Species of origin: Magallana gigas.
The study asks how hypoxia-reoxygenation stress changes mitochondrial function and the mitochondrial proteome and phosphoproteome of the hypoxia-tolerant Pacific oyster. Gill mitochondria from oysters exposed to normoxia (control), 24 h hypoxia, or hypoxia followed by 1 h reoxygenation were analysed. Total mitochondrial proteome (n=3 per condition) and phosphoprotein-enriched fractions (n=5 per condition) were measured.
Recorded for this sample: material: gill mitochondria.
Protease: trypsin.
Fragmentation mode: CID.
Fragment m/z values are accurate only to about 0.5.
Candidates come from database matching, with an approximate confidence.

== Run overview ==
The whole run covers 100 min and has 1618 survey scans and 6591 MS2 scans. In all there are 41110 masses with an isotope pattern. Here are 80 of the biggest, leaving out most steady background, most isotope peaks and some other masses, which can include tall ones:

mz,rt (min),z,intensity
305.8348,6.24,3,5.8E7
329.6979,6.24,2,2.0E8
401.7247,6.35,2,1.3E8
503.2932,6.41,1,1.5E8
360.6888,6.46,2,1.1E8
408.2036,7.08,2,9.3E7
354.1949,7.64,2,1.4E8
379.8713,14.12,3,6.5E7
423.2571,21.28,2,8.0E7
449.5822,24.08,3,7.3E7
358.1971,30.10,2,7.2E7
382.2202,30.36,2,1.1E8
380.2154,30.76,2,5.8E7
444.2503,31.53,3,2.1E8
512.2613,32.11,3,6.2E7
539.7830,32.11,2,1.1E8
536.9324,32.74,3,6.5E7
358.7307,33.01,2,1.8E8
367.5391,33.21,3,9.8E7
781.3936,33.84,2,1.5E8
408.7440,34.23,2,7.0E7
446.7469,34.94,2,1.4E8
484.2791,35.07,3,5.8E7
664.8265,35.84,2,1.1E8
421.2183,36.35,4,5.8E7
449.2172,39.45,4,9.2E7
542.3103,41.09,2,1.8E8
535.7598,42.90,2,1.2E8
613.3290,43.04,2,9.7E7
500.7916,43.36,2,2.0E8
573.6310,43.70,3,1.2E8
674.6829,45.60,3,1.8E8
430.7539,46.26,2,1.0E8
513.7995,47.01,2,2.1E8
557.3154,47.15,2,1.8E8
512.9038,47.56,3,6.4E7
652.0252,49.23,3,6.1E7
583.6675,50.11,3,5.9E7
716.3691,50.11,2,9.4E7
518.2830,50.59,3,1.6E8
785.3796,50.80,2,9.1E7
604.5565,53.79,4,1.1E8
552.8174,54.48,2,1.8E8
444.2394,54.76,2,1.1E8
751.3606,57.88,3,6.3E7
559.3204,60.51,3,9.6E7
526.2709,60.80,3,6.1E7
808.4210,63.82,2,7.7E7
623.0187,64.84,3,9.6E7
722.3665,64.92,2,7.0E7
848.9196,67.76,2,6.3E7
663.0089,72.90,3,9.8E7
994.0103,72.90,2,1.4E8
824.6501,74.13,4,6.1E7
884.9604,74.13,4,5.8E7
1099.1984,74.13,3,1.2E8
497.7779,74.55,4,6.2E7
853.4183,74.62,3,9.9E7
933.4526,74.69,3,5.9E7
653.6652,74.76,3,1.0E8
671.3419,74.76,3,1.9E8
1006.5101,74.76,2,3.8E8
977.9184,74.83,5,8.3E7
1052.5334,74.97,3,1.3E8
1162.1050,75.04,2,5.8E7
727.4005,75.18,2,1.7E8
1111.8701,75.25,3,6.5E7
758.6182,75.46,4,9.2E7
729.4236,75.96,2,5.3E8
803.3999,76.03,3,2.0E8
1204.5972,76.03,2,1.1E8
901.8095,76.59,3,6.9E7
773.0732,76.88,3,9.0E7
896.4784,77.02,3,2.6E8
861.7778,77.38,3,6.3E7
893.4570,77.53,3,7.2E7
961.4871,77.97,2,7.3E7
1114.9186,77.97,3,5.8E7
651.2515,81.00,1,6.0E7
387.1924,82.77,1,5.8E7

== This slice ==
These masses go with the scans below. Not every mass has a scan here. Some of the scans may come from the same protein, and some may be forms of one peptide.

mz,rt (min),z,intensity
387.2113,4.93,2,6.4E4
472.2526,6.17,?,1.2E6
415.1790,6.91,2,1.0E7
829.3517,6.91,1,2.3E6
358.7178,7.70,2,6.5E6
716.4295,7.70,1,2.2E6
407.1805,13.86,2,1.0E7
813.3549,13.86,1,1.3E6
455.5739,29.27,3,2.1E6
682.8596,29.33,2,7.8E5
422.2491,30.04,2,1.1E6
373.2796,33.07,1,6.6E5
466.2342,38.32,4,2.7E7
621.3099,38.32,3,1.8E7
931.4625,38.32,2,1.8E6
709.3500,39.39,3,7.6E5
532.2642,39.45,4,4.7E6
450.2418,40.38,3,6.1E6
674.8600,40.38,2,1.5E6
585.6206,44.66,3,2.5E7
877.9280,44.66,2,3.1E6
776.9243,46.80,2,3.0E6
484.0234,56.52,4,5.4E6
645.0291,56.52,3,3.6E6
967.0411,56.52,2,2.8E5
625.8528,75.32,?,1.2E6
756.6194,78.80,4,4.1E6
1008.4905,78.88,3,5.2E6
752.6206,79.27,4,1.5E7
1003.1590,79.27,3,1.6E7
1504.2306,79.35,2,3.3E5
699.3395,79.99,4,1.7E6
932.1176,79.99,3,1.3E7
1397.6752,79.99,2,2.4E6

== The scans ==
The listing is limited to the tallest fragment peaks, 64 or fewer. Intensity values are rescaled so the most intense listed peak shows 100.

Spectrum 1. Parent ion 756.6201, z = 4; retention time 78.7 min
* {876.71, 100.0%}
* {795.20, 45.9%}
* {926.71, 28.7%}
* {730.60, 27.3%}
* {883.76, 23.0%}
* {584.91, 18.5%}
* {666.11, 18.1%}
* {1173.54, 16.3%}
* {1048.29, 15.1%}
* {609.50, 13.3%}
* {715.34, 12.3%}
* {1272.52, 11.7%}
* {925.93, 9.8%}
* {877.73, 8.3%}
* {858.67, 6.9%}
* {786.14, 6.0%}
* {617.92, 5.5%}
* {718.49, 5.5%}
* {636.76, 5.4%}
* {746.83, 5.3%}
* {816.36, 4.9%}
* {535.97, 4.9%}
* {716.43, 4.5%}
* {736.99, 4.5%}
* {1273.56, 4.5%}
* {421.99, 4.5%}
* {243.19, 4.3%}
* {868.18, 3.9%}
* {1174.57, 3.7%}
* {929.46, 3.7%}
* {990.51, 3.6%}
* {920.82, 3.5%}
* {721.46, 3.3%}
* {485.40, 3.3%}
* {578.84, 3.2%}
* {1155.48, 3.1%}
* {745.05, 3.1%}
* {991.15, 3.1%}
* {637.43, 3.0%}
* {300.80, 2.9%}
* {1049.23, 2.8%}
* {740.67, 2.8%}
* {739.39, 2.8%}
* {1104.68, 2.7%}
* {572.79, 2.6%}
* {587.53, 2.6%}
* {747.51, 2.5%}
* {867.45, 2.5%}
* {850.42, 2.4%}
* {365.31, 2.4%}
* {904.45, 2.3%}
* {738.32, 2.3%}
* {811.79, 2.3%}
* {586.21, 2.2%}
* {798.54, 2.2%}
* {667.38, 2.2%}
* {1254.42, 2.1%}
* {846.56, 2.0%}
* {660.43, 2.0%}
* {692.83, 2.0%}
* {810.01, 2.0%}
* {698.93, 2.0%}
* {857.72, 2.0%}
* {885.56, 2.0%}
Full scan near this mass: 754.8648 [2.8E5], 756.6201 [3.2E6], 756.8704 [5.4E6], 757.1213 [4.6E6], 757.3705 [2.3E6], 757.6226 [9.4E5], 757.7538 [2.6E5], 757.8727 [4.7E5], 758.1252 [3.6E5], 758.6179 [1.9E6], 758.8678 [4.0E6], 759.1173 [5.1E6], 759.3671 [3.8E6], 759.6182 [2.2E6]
First choice: FVEPLETLDEVYEEIM[Oxidation]DLLEDPRGR (very strong)
Ions assigned: 876.71 y14++, 795.20 y13++, 730.60 y12++, 883.76 y22+++, 584.91 y14+++, 666.11 y11++, 1173.54 b10, 1048.29 y17++, 609.50 y10++, 715.34 b6, 1272.52 b11, 925.93 y15++, 718.49 b12++, 816.36 b7, 716.43 b6 iso1, 1273.56 b11 iso1, 1174.57 b10 iso1, 929.46 b8, 990.51 y16++, 485.40 y4, 1104.68 y18++, 586.21 b5

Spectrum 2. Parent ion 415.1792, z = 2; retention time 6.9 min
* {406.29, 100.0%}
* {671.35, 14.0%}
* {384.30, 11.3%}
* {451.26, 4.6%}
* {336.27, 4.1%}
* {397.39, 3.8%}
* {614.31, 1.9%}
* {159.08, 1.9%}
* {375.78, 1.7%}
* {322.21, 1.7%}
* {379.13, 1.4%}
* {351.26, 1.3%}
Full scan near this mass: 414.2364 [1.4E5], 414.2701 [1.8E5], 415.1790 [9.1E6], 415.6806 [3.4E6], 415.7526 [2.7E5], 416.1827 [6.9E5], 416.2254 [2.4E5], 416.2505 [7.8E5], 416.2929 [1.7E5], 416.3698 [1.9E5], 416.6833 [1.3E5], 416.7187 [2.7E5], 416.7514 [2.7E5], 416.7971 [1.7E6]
First choice: GTGYEM[Oxidation]R (very strong)
Ions assigned: 406.29 prec-H2O++, 671.35 y5, 451.26 y3, 336.27 y5++, 159.08 b2, 322.21 y2, 379.13 b4

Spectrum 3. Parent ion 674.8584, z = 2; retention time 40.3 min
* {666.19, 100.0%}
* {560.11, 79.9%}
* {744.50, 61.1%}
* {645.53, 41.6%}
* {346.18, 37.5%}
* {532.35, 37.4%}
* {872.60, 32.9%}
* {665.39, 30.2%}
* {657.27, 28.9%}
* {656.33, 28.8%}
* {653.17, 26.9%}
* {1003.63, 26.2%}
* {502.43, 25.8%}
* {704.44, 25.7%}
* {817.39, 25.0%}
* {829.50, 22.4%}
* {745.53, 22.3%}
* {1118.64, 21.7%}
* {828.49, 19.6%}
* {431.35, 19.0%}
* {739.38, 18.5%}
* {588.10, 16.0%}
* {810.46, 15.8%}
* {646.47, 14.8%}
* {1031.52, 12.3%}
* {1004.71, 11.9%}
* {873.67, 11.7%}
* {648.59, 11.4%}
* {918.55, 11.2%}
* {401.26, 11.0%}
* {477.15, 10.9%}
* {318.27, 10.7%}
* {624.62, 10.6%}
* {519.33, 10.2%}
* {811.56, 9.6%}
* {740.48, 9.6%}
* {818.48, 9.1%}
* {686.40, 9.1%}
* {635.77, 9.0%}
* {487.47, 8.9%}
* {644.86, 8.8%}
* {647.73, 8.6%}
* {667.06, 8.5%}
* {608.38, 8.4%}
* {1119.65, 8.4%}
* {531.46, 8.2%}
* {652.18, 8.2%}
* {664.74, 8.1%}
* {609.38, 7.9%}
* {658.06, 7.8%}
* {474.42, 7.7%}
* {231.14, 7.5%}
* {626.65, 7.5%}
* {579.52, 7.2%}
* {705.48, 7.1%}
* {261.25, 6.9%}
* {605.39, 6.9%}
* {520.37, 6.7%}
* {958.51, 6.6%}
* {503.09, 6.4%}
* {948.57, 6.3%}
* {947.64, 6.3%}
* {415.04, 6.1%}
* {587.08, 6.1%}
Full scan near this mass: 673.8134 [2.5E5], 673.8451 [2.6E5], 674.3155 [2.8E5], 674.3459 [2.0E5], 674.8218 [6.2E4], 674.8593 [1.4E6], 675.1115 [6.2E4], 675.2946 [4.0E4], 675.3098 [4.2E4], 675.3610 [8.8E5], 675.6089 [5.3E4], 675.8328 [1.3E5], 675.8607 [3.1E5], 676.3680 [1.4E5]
First choice: TEDMKVLTLGNK (very strong)
Ions assigned: 666.19 prec-H2O++, 560.11 y10++, 744.50 y7, 645.53 y6, 346.18 b3, 532.35 y5, 872.60 y8, 1003.63 y9, 502.43 y9++, 704.44 b6, 817.39 b7, 745.53 y7 iso1, 1118.64 y10, 431.35 y4, 646.47 y6 iso1, 1031.52 b9, 1004.71 y9 iso1, 873.67 y8 iso1, 918.55 b8, 477.15 b4, 318.27 y3, 624.62 y11++, 818.48 b7 iso1, 686.40 b6-H2O, 1119.65 y10 iso1, 231.14 b2, 705.48 b6 iso1, 261.25 y2, 605.39 b5

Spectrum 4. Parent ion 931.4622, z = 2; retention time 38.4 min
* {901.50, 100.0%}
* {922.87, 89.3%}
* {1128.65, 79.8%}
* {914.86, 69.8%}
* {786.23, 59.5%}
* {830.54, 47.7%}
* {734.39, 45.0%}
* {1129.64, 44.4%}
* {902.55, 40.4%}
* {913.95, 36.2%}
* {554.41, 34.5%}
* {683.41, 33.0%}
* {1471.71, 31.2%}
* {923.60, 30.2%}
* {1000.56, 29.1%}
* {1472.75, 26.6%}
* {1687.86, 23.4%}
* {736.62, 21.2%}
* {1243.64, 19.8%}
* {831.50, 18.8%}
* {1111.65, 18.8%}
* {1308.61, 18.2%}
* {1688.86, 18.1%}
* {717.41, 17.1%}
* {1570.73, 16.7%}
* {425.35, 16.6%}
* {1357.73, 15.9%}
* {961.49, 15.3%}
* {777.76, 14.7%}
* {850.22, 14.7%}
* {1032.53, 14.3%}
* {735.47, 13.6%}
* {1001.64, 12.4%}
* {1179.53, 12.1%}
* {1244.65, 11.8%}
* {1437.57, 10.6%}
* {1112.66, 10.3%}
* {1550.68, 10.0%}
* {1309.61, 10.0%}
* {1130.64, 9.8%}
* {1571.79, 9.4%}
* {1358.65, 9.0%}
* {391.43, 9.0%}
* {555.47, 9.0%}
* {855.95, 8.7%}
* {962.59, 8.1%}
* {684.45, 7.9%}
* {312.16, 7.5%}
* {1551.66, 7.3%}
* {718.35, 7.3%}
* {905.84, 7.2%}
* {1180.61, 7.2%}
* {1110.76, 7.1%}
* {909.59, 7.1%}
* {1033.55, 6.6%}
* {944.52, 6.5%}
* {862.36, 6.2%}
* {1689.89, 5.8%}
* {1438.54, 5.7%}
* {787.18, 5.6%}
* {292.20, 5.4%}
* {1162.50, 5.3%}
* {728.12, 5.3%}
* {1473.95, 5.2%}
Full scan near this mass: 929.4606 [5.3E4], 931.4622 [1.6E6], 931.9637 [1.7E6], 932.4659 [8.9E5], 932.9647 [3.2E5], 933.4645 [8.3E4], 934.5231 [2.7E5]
First choice: YKVNNDQVAFEELHR (very strong)
Ions assigned: 901.50 y7, 922.87 prec-H2O++, 1128.65 y9, 786.23 y13++, 830.54 y6, 734.39 b6, 1129.64 y9 iso1, 902.55 y7 iso1, 554.41 y4, 683.41 y5, 1471.71 y12, 1000.56 y8, 1472.75 y12 iso1, 1687.86 b14, 736.62 y12++, 1243.64 y10, 831.50 y6 iso1, 1111.65 y9-NH3, 1308.61 b11, 1688.86 b14 iso1, 717.41 b6-NH3, 1570.73 y13, 425.35 y3, 1357.73 y11, 961.49 b8, 850.22 y14++, 1032.53 b9, 735.47 b6 iso1, 1001.64 y8 iso1, 1179.53 b10, 1244.65 y10 iso1, 1437.57 b12, 1112.66 y9-NH3 iso1, 1550.68 b13, 1309.61 b11 iso1, 1571.79 y13 iso1, 1358.65 y11 iso1, 391.43 b3, 555.47 y4 iso1, 962.59 b8 iso1, 684.45 y5 iso1, 312.16 y2, 1551.66 b13 iso1, 718.35 b6-NH3 iso1, 1180.61 b10 iso1, 1110.76 y9-H2O, 1033.55 b9 iso1, 944.52 b8-NH3, 862.36 b7, 1438.54 b12 iso1, 292.20 b2, 1162.50 b10-NH3

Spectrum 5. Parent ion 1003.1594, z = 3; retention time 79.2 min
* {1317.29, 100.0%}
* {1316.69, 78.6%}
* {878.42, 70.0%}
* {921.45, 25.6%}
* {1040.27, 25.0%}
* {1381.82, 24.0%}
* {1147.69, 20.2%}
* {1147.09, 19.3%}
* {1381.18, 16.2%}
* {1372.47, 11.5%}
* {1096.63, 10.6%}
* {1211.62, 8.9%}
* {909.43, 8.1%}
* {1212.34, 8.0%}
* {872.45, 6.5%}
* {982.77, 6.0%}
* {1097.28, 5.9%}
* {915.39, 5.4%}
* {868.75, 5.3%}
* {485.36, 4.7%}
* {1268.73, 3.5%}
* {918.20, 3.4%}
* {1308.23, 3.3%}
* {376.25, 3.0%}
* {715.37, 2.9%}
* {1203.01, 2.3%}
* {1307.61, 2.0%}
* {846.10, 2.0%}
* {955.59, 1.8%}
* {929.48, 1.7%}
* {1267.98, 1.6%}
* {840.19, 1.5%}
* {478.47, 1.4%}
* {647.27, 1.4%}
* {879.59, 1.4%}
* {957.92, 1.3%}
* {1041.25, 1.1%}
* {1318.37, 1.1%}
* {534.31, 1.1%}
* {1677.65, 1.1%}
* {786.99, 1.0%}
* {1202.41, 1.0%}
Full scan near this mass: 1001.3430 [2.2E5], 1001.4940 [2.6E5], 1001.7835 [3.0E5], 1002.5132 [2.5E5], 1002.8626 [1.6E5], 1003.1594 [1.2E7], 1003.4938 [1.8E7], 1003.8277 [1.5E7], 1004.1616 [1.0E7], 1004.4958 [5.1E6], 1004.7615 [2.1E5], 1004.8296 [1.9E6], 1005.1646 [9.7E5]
Compared with scan 1, the neutral mass is about 15.99 Da lighter. Shared peaks include scan 1's b6 and y4. Moved by the same mass, divided by the ion's charge: that scan's y14++ to 868.75, y15++ to 918.20, y16++ to 982.77, y17++ to 1040.27, y18++ to 1096.63.
First choice: FVEPLETLDEVYEEIMDLLEDPRGR (very strong)
Ions assigned: 1316.69 y22++, 878.42 y22+++, 921.45 y23+++, 1040.27 y17++, 1147.09 y19++, 1381.18 y23++, 1372.47 y23-H2O++, 1096.63 y18++, 1211.62 y20++, 909.43 y15-H2O++ or y15-NH3++, 982.77 y16++, 868.75 y14++, 485.36 y4, 918.20 y15++, 376.25 b3, 715.37 b6, 1307.61 y22-H2O++, 955.59 y8

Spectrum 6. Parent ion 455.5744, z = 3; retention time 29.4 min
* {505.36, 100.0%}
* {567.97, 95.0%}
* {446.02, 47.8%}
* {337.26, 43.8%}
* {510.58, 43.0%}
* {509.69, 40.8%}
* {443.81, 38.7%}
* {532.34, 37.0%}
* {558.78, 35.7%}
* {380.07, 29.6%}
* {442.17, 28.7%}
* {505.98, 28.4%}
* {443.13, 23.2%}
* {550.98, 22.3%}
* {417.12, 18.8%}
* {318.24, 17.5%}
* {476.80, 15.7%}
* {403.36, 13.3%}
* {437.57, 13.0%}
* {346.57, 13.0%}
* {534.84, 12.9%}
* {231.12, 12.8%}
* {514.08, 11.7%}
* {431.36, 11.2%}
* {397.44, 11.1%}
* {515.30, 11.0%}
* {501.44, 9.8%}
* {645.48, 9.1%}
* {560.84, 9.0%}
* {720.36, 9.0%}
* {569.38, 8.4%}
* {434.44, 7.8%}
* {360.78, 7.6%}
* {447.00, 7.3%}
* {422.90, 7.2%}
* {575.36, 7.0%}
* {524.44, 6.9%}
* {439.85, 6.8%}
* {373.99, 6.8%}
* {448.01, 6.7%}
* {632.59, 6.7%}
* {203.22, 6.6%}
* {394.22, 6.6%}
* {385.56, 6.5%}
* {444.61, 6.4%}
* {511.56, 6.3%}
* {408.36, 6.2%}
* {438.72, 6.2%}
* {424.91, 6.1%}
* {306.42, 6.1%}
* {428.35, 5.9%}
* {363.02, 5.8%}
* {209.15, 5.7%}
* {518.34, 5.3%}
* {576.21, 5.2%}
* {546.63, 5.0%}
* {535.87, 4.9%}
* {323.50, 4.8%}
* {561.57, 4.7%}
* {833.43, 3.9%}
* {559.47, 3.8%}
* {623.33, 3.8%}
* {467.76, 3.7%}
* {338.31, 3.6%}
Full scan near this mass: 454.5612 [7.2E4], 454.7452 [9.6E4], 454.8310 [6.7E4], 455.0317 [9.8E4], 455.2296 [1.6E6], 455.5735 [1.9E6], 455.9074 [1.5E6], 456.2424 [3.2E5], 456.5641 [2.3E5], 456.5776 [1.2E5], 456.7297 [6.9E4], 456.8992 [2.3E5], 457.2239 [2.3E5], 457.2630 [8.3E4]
Against scan 3, the neutral mass is about 16.00 Da heavier. The peaks in common include that scan's b2, y3, y4, y5 and y6. Moved by the same mass, divided by the ion's charge: that scan's b6 to 720.36, b7 to 833.43, y9++ to 510.58, y10++ to 567.97, y11++ to 632.59.
First choice: TEDM[Oxidation]KVLTLGNK (very strong)
Ions assigned: 567.97 y10++, 510.58 y9++, 532.34 y5, 417.12 b7++, 318.24 y3, 231.12 b2, 431.36 y4, 501.44 y9-H2O++, 645.48 y6, 720.36 b6, 360.78 b6++, 524.44 b9++, 632.59 y11++, 203.22 a2, 323.50 y6++, 833.43 b7, 467.76 b8++

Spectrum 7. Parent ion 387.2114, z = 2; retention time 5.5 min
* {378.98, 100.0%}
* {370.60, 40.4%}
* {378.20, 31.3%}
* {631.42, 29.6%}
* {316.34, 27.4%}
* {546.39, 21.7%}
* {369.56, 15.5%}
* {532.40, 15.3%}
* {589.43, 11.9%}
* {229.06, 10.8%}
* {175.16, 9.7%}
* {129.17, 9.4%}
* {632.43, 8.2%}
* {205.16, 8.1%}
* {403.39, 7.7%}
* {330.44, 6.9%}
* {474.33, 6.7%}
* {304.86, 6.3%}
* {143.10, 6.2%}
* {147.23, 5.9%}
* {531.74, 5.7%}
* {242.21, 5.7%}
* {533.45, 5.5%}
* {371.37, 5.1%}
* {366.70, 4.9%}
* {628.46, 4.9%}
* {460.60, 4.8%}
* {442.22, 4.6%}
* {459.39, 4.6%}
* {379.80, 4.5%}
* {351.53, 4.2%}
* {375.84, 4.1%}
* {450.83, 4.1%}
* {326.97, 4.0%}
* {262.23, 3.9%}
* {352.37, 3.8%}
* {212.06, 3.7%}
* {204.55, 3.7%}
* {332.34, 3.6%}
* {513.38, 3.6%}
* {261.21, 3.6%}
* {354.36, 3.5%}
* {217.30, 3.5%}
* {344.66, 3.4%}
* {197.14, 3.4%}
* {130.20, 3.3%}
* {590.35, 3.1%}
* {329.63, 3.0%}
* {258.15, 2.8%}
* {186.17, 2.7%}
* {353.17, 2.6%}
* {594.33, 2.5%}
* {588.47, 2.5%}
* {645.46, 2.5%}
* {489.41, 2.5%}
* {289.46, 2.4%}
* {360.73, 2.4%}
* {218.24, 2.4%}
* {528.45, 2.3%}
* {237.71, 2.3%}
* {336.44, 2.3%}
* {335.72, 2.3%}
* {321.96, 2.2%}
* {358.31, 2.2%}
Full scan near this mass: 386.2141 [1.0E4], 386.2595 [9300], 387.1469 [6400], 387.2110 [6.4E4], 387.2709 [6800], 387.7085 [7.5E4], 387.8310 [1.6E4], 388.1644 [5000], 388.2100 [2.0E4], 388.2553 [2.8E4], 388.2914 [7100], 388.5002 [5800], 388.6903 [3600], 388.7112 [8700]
First choice: AAVEAANK (very strong)
Ions assigned: 378.20 prec-H2O++, 631.42 y6, 316.34 y6++, 532.40 y5, 129.17 y1-H2O, 632.43 y6 iso1, 403.39 y4, 143.10 b2, 147.23 y1, 242.21 b3, 533.45 y5 iso1, 332.34 y3, 513.38 b6, 261.21 y2

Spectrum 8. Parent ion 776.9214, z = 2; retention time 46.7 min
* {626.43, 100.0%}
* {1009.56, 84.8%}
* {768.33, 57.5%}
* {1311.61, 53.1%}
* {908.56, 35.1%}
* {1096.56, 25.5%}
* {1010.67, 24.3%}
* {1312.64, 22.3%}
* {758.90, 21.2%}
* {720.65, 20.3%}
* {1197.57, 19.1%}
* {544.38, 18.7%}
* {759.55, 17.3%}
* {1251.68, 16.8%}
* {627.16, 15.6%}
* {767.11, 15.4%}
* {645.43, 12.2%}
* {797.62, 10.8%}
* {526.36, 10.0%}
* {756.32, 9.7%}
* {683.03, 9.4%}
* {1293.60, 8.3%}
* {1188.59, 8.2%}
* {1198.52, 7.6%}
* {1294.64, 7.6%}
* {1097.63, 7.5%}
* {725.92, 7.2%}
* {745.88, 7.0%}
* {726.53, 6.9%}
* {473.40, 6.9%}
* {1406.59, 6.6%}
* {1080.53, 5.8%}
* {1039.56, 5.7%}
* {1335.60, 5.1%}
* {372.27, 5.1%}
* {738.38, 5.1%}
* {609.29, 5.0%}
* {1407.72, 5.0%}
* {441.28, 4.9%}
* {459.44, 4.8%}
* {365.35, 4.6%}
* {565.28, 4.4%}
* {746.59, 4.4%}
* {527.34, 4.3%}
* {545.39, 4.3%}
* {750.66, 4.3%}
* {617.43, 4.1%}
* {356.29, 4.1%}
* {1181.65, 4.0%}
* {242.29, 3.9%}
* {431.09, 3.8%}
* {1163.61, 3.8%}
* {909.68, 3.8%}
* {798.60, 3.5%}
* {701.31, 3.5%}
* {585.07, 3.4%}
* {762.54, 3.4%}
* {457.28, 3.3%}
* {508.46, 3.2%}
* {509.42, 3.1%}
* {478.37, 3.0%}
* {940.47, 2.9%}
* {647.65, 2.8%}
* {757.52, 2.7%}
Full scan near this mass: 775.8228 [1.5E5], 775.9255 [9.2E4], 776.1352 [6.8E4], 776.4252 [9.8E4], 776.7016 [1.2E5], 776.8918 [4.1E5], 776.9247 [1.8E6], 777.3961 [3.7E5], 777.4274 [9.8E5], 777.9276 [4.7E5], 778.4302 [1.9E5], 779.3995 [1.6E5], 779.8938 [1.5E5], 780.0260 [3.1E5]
First choice: IKNTSPDATFIFAK (very strong)
Ions assigned: 1009.56 y9, 768.33 prec-H2O++, 1311.61 y12, 1096.56 y10, 1010.67 y9 iso1, 1312.64 y12 iso1, 720.65 y13++, 1197.57 y11, 544.38 b5, 797.62 y7, 526.36 b5-H2O, 756.32 b7, 1293.60 y12-H2O, 1188.59 b11, 1198.52 y11 iso1, 1097.63 y10 iso1, 726.53 y6, 1406.59 b13, 1335.60 b12, 738.38 b7-H2O, 1407.72 b13 iso1, 545.39 b5 iso1, 356.29 b3, 242.29 b2, 798.60 y7 iso1, 457.28 b4, 478.37 y4

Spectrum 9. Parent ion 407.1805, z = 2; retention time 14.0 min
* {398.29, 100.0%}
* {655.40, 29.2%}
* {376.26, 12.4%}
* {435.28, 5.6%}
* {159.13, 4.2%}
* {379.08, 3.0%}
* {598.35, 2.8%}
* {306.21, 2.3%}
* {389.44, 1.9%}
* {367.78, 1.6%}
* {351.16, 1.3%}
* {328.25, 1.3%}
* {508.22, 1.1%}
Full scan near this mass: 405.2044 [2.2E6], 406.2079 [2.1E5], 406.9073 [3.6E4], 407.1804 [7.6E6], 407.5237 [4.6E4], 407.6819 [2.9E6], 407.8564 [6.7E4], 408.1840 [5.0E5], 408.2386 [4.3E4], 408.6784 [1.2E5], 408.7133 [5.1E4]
Relative to scan 2, the neutral mass is about 16.00 Da lighter. The peaks in common include scan 2's b2 and b4. Moved by the same mass: scan 2's y2 to 306.21, y3 to 435.28, y5 to 655.40.
First choice: GTGYEMR (very strong)
Ions assigned: 398.29 prec-H2O++, 655.40 y5, 435.28 y3, 159.13 b2, 379.08 b4, 598.35 y4, 306.21 y2, 508.22 b5

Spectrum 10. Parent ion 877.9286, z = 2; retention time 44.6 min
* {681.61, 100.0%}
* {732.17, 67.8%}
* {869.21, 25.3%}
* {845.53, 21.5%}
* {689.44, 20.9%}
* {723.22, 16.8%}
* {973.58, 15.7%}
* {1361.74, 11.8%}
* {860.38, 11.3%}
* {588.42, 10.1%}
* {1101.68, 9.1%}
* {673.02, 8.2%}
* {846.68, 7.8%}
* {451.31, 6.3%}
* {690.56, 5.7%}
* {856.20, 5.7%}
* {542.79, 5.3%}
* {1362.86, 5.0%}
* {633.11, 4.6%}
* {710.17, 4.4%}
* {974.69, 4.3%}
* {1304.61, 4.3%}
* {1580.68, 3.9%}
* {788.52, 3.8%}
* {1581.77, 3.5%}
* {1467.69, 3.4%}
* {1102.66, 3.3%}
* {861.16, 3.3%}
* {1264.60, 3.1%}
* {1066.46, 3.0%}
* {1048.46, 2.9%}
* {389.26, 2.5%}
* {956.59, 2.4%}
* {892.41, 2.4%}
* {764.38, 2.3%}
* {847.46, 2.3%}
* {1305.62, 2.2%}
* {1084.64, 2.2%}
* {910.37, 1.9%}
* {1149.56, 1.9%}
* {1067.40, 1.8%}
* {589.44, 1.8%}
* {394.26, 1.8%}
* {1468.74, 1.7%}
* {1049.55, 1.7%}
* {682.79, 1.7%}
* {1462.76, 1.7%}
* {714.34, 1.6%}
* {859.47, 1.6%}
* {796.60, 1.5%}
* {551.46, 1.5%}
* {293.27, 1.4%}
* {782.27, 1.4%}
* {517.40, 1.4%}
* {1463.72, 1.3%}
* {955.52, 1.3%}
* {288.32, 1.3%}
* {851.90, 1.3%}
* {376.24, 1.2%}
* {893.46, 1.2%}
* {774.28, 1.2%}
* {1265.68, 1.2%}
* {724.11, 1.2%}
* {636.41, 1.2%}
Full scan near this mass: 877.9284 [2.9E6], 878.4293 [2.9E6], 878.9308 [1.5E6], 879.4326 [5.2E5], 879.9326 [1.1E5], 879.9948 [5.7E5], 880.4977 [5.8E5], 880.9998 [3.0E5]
First choice: YETPYQQGVTHYLR (very strong)
Ions assigned: 681.61 y11++, 732.17 y12++, 869.21 prec-H2O++, 845.53 y7, 689.44 y5, 723.22 y12-H2O++, 973.58 y8, 1361.74 y11, 588.42 y4, 1101.68 y9, 846.68 y7 iso1, 451.31 y3, 690.56 y5 iso1, 1362.86 y11 iso1, 633.11 y10++, 974.69 y8 iso1, 1304.61 b11, 1580.68 b13, 788.52 y6, 1581.77 b13 iso1, 1467.69 b12, 1102.66 y9 iso1, 1264.60 y10, 1066.46 b9, 1048.46 b9-H2O, 956.59 y8-NH3, 892.41 b7-H2O, 764.38 b6-H2O, 1305.62 b11 iso1, 1084.64 y9-NH3, 1149.56 b10-H2O, 1067.40 b9 iso1, 589.44 y4 iso1, 394.26 b3, 1468.74 b12 iso1, 376.24 b3-H2O, 1265.68 y10 iso1

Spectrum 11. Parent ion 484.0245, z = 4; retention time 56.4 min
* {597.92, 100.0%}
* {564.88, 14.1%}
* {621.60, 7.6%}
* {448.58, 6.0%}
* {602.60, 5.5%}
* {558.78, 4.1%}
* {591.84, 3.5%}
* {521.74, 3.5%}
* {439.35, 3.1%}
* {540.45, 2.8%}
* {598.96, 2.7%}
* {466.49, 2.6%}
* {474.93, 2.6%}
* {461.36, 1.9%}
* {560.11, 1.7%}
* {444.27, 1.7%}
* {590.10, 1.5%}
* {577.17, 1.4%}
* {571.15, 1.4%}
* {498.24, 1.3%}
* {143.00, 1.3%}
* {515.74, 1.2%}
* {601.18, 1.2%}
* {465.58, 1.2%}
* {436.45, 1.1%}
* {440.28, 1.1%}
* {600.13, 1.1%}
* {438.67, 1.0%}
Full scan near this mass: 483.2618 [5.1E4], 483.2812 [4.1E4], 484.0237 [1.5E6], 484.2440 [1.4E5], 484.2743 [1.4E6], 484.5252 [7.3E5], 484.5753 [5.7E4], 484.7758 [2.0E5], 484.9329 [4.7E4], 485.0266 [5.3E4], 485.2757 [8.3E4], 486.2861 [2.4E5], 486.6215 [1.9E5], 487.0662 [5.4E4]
First choice: AAVEAANKVFKETLSNIK (very strong)
Ions assigned: 597.92 y16+++, 564.88 y15+++, 521.74 y14+++, 540.45 y9++

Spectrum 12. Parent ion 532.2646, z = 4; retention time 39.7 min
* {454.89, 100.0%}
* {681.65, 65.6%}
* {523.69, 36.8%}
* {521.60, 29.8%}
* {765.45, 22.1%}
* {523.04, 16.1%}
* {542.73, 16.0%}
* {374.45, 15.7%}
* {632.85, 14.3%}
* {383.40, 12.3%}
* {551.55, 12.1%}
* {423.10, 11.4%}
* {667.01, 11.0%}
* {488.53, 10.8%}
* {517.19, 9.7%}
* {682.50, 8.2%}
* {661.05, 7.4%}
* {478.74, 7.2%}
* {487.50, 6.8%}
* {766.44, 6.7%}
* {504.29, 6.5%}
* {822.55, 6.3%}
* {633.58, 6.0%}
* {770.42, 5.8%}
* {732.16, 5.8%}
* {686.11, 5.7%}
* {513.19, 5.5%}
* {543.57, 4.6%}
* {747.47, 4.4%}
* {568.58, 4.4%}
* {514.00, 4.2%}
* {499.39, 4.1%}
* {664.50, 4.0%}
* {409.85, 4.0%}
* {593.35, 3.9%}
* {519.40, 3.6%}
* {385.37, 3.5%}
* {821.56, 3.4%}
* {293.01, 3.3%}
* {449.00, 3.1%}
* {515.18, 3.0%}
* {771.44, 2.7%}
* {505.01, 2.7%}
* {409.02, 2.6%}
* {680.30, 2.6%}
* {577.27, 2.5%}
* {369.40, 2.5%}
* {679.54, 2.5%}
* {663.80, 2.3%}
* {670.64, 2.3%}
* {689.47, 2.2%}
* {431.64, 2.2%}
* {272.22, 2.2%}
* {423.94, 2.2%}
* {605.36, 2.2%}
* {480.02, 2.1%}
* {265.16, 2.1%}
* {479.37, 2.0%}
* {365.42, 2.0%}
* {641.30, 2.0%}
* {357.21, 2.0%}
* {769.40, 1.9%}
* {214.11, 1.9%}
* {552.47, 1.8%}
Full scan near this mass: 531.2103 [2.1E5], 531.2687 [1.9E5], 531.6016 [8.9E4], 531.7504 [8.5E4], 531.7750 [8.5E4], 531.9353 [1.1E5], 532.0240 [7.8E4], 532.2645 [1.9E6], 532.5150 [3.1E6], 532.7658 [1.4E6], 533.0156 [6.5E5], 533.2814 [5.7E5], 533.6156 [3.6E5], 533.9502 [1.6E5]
Against scan 10, this peptide measures about 371.19 Da heavier. Shared peaks include that scan's y5 and y11++. Shifted by that mass: scan 10's b3 to 765.45 (b7 here).
First choice: AGSRYETPYQQGVTHYLR (very strong)
Ions assigned: 454.89 y11+++, 681.65 y11++, 765.45 b7, 383.40 b7++, 551.55 y9++, 667.01 y16+++, 488.53 y12+++, 517.19 b5-H2O, 766.44 b7 iso1, 689.47 y5

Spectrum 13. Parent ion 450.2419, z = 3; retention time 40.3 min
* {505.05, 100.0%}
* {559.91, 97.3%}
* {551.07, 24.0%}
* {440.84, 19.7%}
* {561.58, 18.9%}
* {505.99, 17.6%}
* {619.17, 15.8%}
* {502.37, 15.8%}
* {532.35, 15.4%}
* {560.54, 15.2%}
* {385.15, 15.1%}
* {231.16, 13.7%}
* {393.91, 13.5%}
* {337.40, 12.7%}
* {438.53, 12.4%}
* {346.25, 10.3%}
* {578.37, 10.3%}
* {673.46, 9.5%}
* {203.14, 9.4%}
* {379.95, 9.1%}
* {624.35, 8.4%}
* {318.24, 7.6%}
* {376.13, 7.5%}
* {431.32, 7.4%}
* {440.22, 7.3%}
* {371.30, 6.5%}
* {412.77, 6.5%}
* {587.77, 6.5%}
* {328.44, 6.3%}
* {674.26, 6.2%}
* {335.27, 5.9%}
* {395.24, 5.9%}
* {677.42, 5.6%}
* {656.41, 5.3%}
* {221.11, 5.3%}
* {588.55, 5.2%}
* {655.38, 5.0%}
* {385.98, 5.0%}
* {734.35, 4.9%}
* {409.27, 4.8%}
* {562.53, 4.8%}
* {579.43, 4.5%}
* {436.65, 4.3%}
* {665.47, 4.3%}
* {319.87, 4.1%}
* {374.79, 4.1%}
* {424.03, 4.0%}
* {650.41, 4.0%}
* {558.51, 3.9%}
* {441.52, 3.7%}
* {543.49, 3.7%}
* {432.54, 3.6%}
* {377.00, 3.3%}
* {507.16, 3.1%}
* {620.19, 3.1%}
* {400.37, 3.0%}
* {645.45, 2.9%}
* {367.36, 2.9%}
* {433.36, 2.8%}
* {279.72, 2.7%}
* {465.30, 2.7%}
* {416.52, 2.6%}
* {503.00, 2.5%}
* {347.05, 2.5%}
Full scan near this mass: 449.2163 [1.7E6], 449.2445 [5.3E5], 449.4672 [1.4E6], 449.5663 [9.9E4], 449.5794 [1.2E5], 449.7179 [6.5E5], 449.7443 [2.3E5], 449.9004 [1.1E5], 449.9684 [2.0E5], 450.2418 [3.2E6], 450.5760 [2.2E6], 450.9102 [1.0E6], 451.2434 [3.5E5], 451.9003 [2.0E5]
The same neutral mass as scan 3, in a different charge state and at about the same time. The peaks in common include scan 3's b2, b3, y4, y5, y6, y9++, y10++ and y11++.
First choice: TEDMKVLTLGNK (very strong)
Ions assigned: 559.91 y10++, 551.07 y10-H2O++, 502.37 y9++, 532.35 y5, 231.16 b2, 346.25 b3, 203.14 a2, 624.35 y11++, 431.32 y4, 409.27 b7++, 645.45 y6

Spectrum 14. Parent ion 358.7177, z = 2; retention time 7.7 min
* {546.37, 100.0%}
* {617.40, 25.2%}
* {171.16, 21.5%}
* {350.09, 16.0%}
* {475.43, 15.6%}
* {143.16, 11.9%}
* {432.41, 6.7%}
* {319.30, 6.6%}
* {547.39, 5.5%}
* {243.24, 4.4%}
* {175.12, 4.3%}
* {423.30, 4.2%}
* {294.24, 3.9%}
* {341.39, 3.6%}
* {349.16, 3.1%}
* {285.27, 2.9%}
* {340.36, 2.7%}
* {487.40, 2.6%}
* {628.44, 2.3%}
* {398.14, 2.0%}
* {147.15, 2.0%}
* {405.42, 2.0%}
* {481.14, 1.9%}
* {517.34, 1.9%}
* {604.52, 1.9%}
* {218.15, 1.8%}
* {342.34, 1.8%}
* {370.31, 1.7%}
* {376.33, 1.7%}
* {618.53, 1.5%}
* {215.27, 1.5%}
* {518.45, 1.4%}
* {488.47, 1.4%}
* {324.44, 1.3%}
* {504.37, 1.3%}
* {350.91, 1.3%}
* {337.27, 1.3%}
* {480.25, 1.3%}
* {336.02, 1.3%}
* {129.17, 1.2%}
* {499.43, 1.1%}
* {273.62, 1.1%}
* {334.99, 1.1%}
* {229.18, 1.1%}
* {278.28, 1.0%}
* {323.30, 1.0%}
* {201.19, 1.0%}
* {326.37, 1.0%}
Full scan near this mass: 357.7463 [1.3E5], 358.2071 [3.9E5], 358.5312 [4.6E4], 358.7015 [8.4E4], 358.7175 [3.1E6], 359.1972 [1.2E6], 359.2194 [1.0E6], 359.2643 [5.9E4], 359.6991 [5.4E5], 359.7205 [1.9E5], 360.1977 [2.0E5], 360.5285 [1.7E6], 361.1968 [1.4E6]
First choice: GLNLTAK (strong)
Ions assigned: 546.37 y5, 171.16 b2, 350.09 prec-H2O++, 143.16 a2, 432.41 y4, 319.30 y3, 547.39 y5 iso1, 285.27 b3, 398.14 b4

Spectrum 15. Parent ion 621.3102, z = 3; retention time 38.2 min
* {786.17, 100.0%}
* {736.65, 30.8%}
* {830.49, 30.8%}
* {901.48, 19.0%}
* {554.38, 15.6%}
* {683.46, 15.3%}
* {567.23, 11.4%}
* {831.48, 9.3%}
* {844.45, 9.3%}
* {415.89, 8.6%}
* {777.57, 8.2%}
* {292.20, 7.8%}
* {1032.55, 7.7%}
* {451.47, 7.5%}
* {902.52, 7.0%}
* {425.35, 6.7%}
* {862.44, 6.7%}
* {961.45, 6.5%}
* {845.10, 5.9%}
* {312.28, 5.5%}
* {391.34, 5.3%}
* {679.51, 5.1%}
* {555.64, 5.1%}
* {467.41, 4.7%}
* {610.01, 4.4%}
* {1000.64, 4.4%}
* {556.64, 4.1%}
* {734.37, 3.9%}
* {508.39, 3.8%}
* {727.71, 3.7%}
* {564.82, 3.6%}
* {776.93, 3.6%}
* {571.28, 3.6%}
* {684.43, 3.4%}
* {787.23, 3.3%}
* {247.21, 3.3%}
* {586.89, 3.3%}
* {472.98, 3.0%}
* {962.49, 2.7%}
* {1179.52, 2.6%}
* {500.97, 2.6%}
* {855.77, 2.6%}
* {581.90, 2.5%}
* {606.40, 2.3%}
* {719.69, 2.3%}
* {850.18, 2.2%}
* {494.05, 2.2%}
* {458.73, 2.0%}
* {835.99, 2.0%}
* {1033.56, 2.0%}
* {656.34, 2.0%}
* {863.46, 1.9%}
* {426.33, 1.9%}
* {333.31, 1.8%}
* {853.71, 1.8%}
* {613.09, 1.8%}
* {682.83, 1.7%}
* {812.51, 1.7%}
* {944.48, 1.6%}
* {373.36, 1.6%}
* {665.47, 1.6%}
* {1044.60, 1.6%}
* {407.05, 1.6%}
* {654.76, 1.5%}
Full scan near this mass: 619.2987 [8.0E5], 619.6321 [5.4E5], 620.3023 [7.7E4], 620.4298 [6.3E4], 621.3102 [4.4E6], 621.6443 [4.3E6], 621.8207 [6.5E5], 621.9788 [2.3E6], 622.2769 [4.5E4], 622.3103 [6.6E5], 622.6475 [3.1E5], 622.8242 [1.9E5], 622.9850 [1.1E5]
Same neutral mass as scan 4, at another charge and at about the same time. Recurring here: that scan's y4, y5, y6, y7, y8, y12++, y13++ and y14++.
First choice: YKVNNDQVAFEELHR (very strong)
Ions assigned: 786.17 y13++, 736.65 y12++, 830.49 y6, 901.48 y7, 554.38 y4, 683.46 y5, 567.23 y14+++, 831.48 y6 iso1, 844.45 b14++ or b7-H2O, 415.89 y6++, 292.20 b2, 1032.55 b9, 451.47 y7++, 902.52 y7 iso1, 425.35 y3, 862.44 b7, 961.45 b8, 312.28 y2, 391.34 b3, 679.51 y11++, 1000.64 y8, 734.37 b6, 564.82 y9++, 684.43 y5 iso1, 962.49 b8 iso1, 1179.52 b10, 500.97 y8++, 850.18 y14++, 1033.56 b9 iso1, 863.46 b7 iso1, 426.33 y3 iso1

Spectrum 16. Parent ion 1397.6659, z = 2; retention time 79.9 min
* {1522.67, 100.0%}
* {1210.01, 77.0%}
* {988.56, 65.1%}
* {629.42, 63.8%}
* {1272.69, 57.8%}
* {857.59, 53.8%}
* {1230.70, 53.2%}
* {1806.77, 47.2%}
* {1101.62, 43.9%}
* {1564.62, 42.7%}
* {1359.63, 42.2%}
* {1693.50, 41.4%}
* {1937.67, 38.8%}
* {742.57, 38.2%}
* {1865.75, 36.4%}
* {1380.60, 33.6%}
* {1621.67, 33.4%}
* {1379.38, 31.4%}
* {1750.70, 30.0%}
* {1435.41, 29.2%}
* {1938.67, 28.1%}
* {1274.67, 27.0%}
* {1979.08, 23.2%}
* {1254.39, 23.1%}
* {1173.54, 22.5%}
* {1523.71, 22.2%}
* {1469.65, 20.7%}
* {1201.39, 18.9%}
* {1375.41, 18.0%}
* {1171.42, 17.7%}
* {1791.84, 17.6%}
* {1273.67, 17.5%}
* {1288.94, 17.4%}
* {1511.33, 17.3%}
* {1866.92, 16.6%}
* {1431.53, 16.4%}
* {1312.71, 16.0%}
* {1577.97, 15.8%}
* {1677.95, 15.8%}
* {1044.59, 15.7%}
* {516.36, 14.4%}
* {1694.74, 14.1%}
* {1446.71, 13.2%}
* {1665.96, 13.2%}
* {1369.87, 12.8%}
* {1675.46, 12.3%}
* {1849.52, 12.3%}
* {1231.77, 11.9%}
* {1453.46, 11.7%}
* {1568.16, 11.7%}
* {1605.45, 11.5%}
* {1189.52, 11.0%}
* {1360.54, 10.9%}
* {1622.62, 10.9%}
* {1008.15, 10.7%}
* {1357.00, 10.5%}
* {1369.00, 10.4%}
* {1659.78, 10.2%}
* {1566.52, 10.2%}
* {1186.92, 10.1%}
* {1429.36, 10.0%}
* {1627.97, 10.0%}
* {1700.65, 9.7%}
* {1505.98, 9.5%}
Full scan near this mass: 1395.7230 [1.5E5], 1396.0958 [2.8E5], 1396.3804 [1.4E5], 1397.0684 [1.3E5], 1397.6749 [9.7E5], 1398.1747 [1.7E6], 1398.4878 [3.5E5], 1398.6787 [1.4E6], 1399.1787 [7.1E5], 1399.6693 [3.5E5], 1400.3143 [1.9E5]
Relative to scan 5, the neutral mass is about 213.14 Da lighter. Shifted by that mass, divided by the ion's charge: scan 5's y8 to 742.57 (y6 here), y22++ to 1210.01 (y20++ here), y23++ to 1274.67 (y21++ here).
First choice: FVEPLETLDEVYEEIMDLLEDPR (very strong)
Ions assigned: 1522.67 y12, 1210.01 y20++, 988.56 y8, 629.42 y5, 1272.69 b11, 857.59 y7, 1230.70 y10, 1806.77 b15, 1101.62 y9, 1564.62 b13, 1359.63 y11, 1937.67 b16, 742.57 y6, 1865.75 y15, 1621.67 y13, 1750.70 y14, 1938.67 b16 iso1, 1274.67 y21++, 1979.08 y16, 1173.54 b10, 1523.71 y12 iso1, 1273.67 b11 iso1, 1866.92 y15 iso1, 1044.59 b9, 516.36 y4, 1231.77 y10 iso1, 1360.54 y11 iso1, 1622.62 y13 iso1

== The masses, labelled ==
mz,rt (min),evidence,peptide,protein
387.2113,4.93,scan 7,AAVEAANK,"Cytochrome b-c1 complex subunit 2, mitochondrial (A0A8W8MH45)"
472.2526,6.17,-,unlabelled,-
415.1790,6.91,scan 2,GTGYEM[Oxidation]R,"Cytochrome b-c1 complex subunit 2, mitochondrial (A0A8W8MH45)"
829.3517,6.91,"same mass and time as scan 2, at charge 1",GTGYEM[Oxidation]R,"Cytochrome b-c1 complex subunit 2, mitochondrial (A0A8W8MH45)"
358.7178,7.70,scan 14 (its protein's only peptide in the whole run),GLNLTAK,Apple domain-containing protein (A0A8W8K4I9) (rests on one peptide)
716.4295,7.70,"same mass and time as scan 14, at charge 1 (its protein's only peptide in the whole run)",GLNLTAK,Apple domain-containing protein (A0A8W8K4I9) (rests on one peptide)
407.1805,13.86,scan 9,GTGYEMR,"Cytochrome b-c1 complex subunit 2, mitochondrial (A0A8W8MH45)"
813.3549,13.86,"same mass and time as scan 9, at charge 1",GTGYEMR,"Cytochrome b-c1 complex subunit 2, mitochondrial (A0A8W8MH45)"
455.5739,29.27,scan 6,TEDM[Oxidation]KVLTLGNK,"Cytochrome b-c1 complex subunit 2, mitochondrial (A0A8W8MH45)"
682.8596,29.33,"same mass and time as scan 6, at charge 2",TEDM[Oxidation]KVLTLGNK,"Cytochrome b-c1 complex subunit 2, mitochondrial (A0A8W8MH45)"
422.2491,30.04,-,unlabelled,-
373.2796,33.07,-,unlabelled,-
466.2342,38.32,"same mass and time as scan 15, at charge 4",YKVNNDQVAFEELHR,"Cytochrome b-c1 complex subunit 2, mitochondrial (A0A8W8MH45)"
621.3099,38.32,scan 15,YKVNNDQVAFEELHR,"Cytochrome b-c1 complex subunit 2, mitochondrial (A0A8W8MH45)"
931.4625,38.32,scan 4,YKVNNDQVAFEELHR,"Cytochrome b-c1 complex subunit 2, mitochondrial (A0A8W8MH45)"
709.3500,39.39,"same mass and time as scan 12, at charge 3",AGSRYETPYQQGVTHYLR,"Cytochrome b-c1 complex subunit 2, mitochondrial (A0A8W8MH45)"
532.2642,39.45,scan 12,AGSRYETPYQQGVTHYLR,"Cytochrome b-c1 complex subunit 2, mitochondrial (A0A8W8MH45)"
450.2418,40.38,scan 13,TEDMKVLTLGNK,"Cytochrome b-c1 complex subunit 2, mitochondrial (A0A8W8MH45)"
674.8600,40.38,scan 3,TEDMKVLTLGNK,"Cytochrome b-c1 complex subunit 2, mitochondrial (A0A8W8MH45)"
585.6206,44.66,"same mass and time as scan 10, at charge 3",YETPYQQGVTHYLR,"Cytochrome b-c1 complex subunit 2, mitochondrial (A0A8W8MH45)"
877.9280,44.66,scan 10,YETPYQQGVTHYLR,"Cytochrome b-c1 complex subunit 2, mitochondrial (A0A8W8MH45)"
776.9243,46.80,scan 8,IKNTSPDATFIFAK,"Cytochrome b-c1 complex subunit 2, mitochondrial (A0A8W8MH45)"
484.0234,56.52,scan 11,AAVEAANKVFKETLSNIK,"a variant or close relative of Cytochrome b-c1 complex subunit 2, mitochondrial (A0A8W8MH45)"
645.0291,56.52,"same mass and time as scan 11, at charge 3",AAVEAANKVFKETLSNIK,"a variant or close relative of Cytochrome b-c1 complex subunit 2, mitochondrial (A0A8W8MH45)"
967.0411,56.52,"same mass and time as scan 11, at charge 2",AAVEAANKVFKETLSNIK,"a variant or close relative of Cytochrome b-c1 complex subunit 2, mitochondrial (A0A8W8MH45)"
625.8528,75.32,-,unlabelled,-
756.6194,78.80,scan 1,FVEPLETLDEVYEEIM[Oxidation]DLLEDPRGR,"Cytochrome b-c1 complex subunit 2, mitochondrial (A0A8W8MH45)"
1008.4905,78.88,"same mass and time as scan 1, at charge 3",FVEPLETLDEVYEEIM[Oxidation]DLLEDPRGR,"Cytochrome b-c1 complex subunit 2, mitochondrial (A0A8W8MH45)"
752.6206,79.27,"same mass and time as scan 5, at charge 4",FVEPLETLDEVYEEIMDLLEDPRGR,"Cytochrome b-c1 complex subunit 2, mitochondrial (A0A8W8MH45)"
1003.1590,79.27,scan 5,FVEPLETLDEVYEEIMDLLEDPRGR,"Cytochrome b-c1 complex subunit 2, mitochondrial (A0A8W8MH45)"
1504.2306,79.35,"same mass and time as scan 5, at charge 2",FVEPLETLDEVYEEIMDLLEDPRGR,"Cytochrome b-c1 complex subunit 2, mitochondrial (A0A8W8MH45)"
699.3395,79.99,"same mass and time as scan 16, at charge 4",FVEPLETLDEVYEEIMDLLEDPR,"Cytochrome b-c1 complex subunit 2, mitochondrial (A0A8W8MH45)"
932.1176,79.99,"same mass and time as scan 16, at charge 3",FVEPLETLDEVYEEIMDLLEDPR,"Cytochrome b-c1 complex subunit 2, mitochondrial (A0A8W8MH45)"
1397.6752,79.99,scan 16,FVEPLETLDEVYEEIMDLLEDPR,"Cytochrome b-c1 complex subunit 2, mitochondrial (A0A8W8MH45)"

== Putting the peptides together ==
- Scans 1, 2, 3, 4, 5, 6, 7, 8, 9, 10, 11, 12, 13, 15 and 16: 10 peptides of Cytochrome b-c1 complex subunit 2, mitochondrial (A0A8W8MH45, Magallana gigas) or of its close relatives.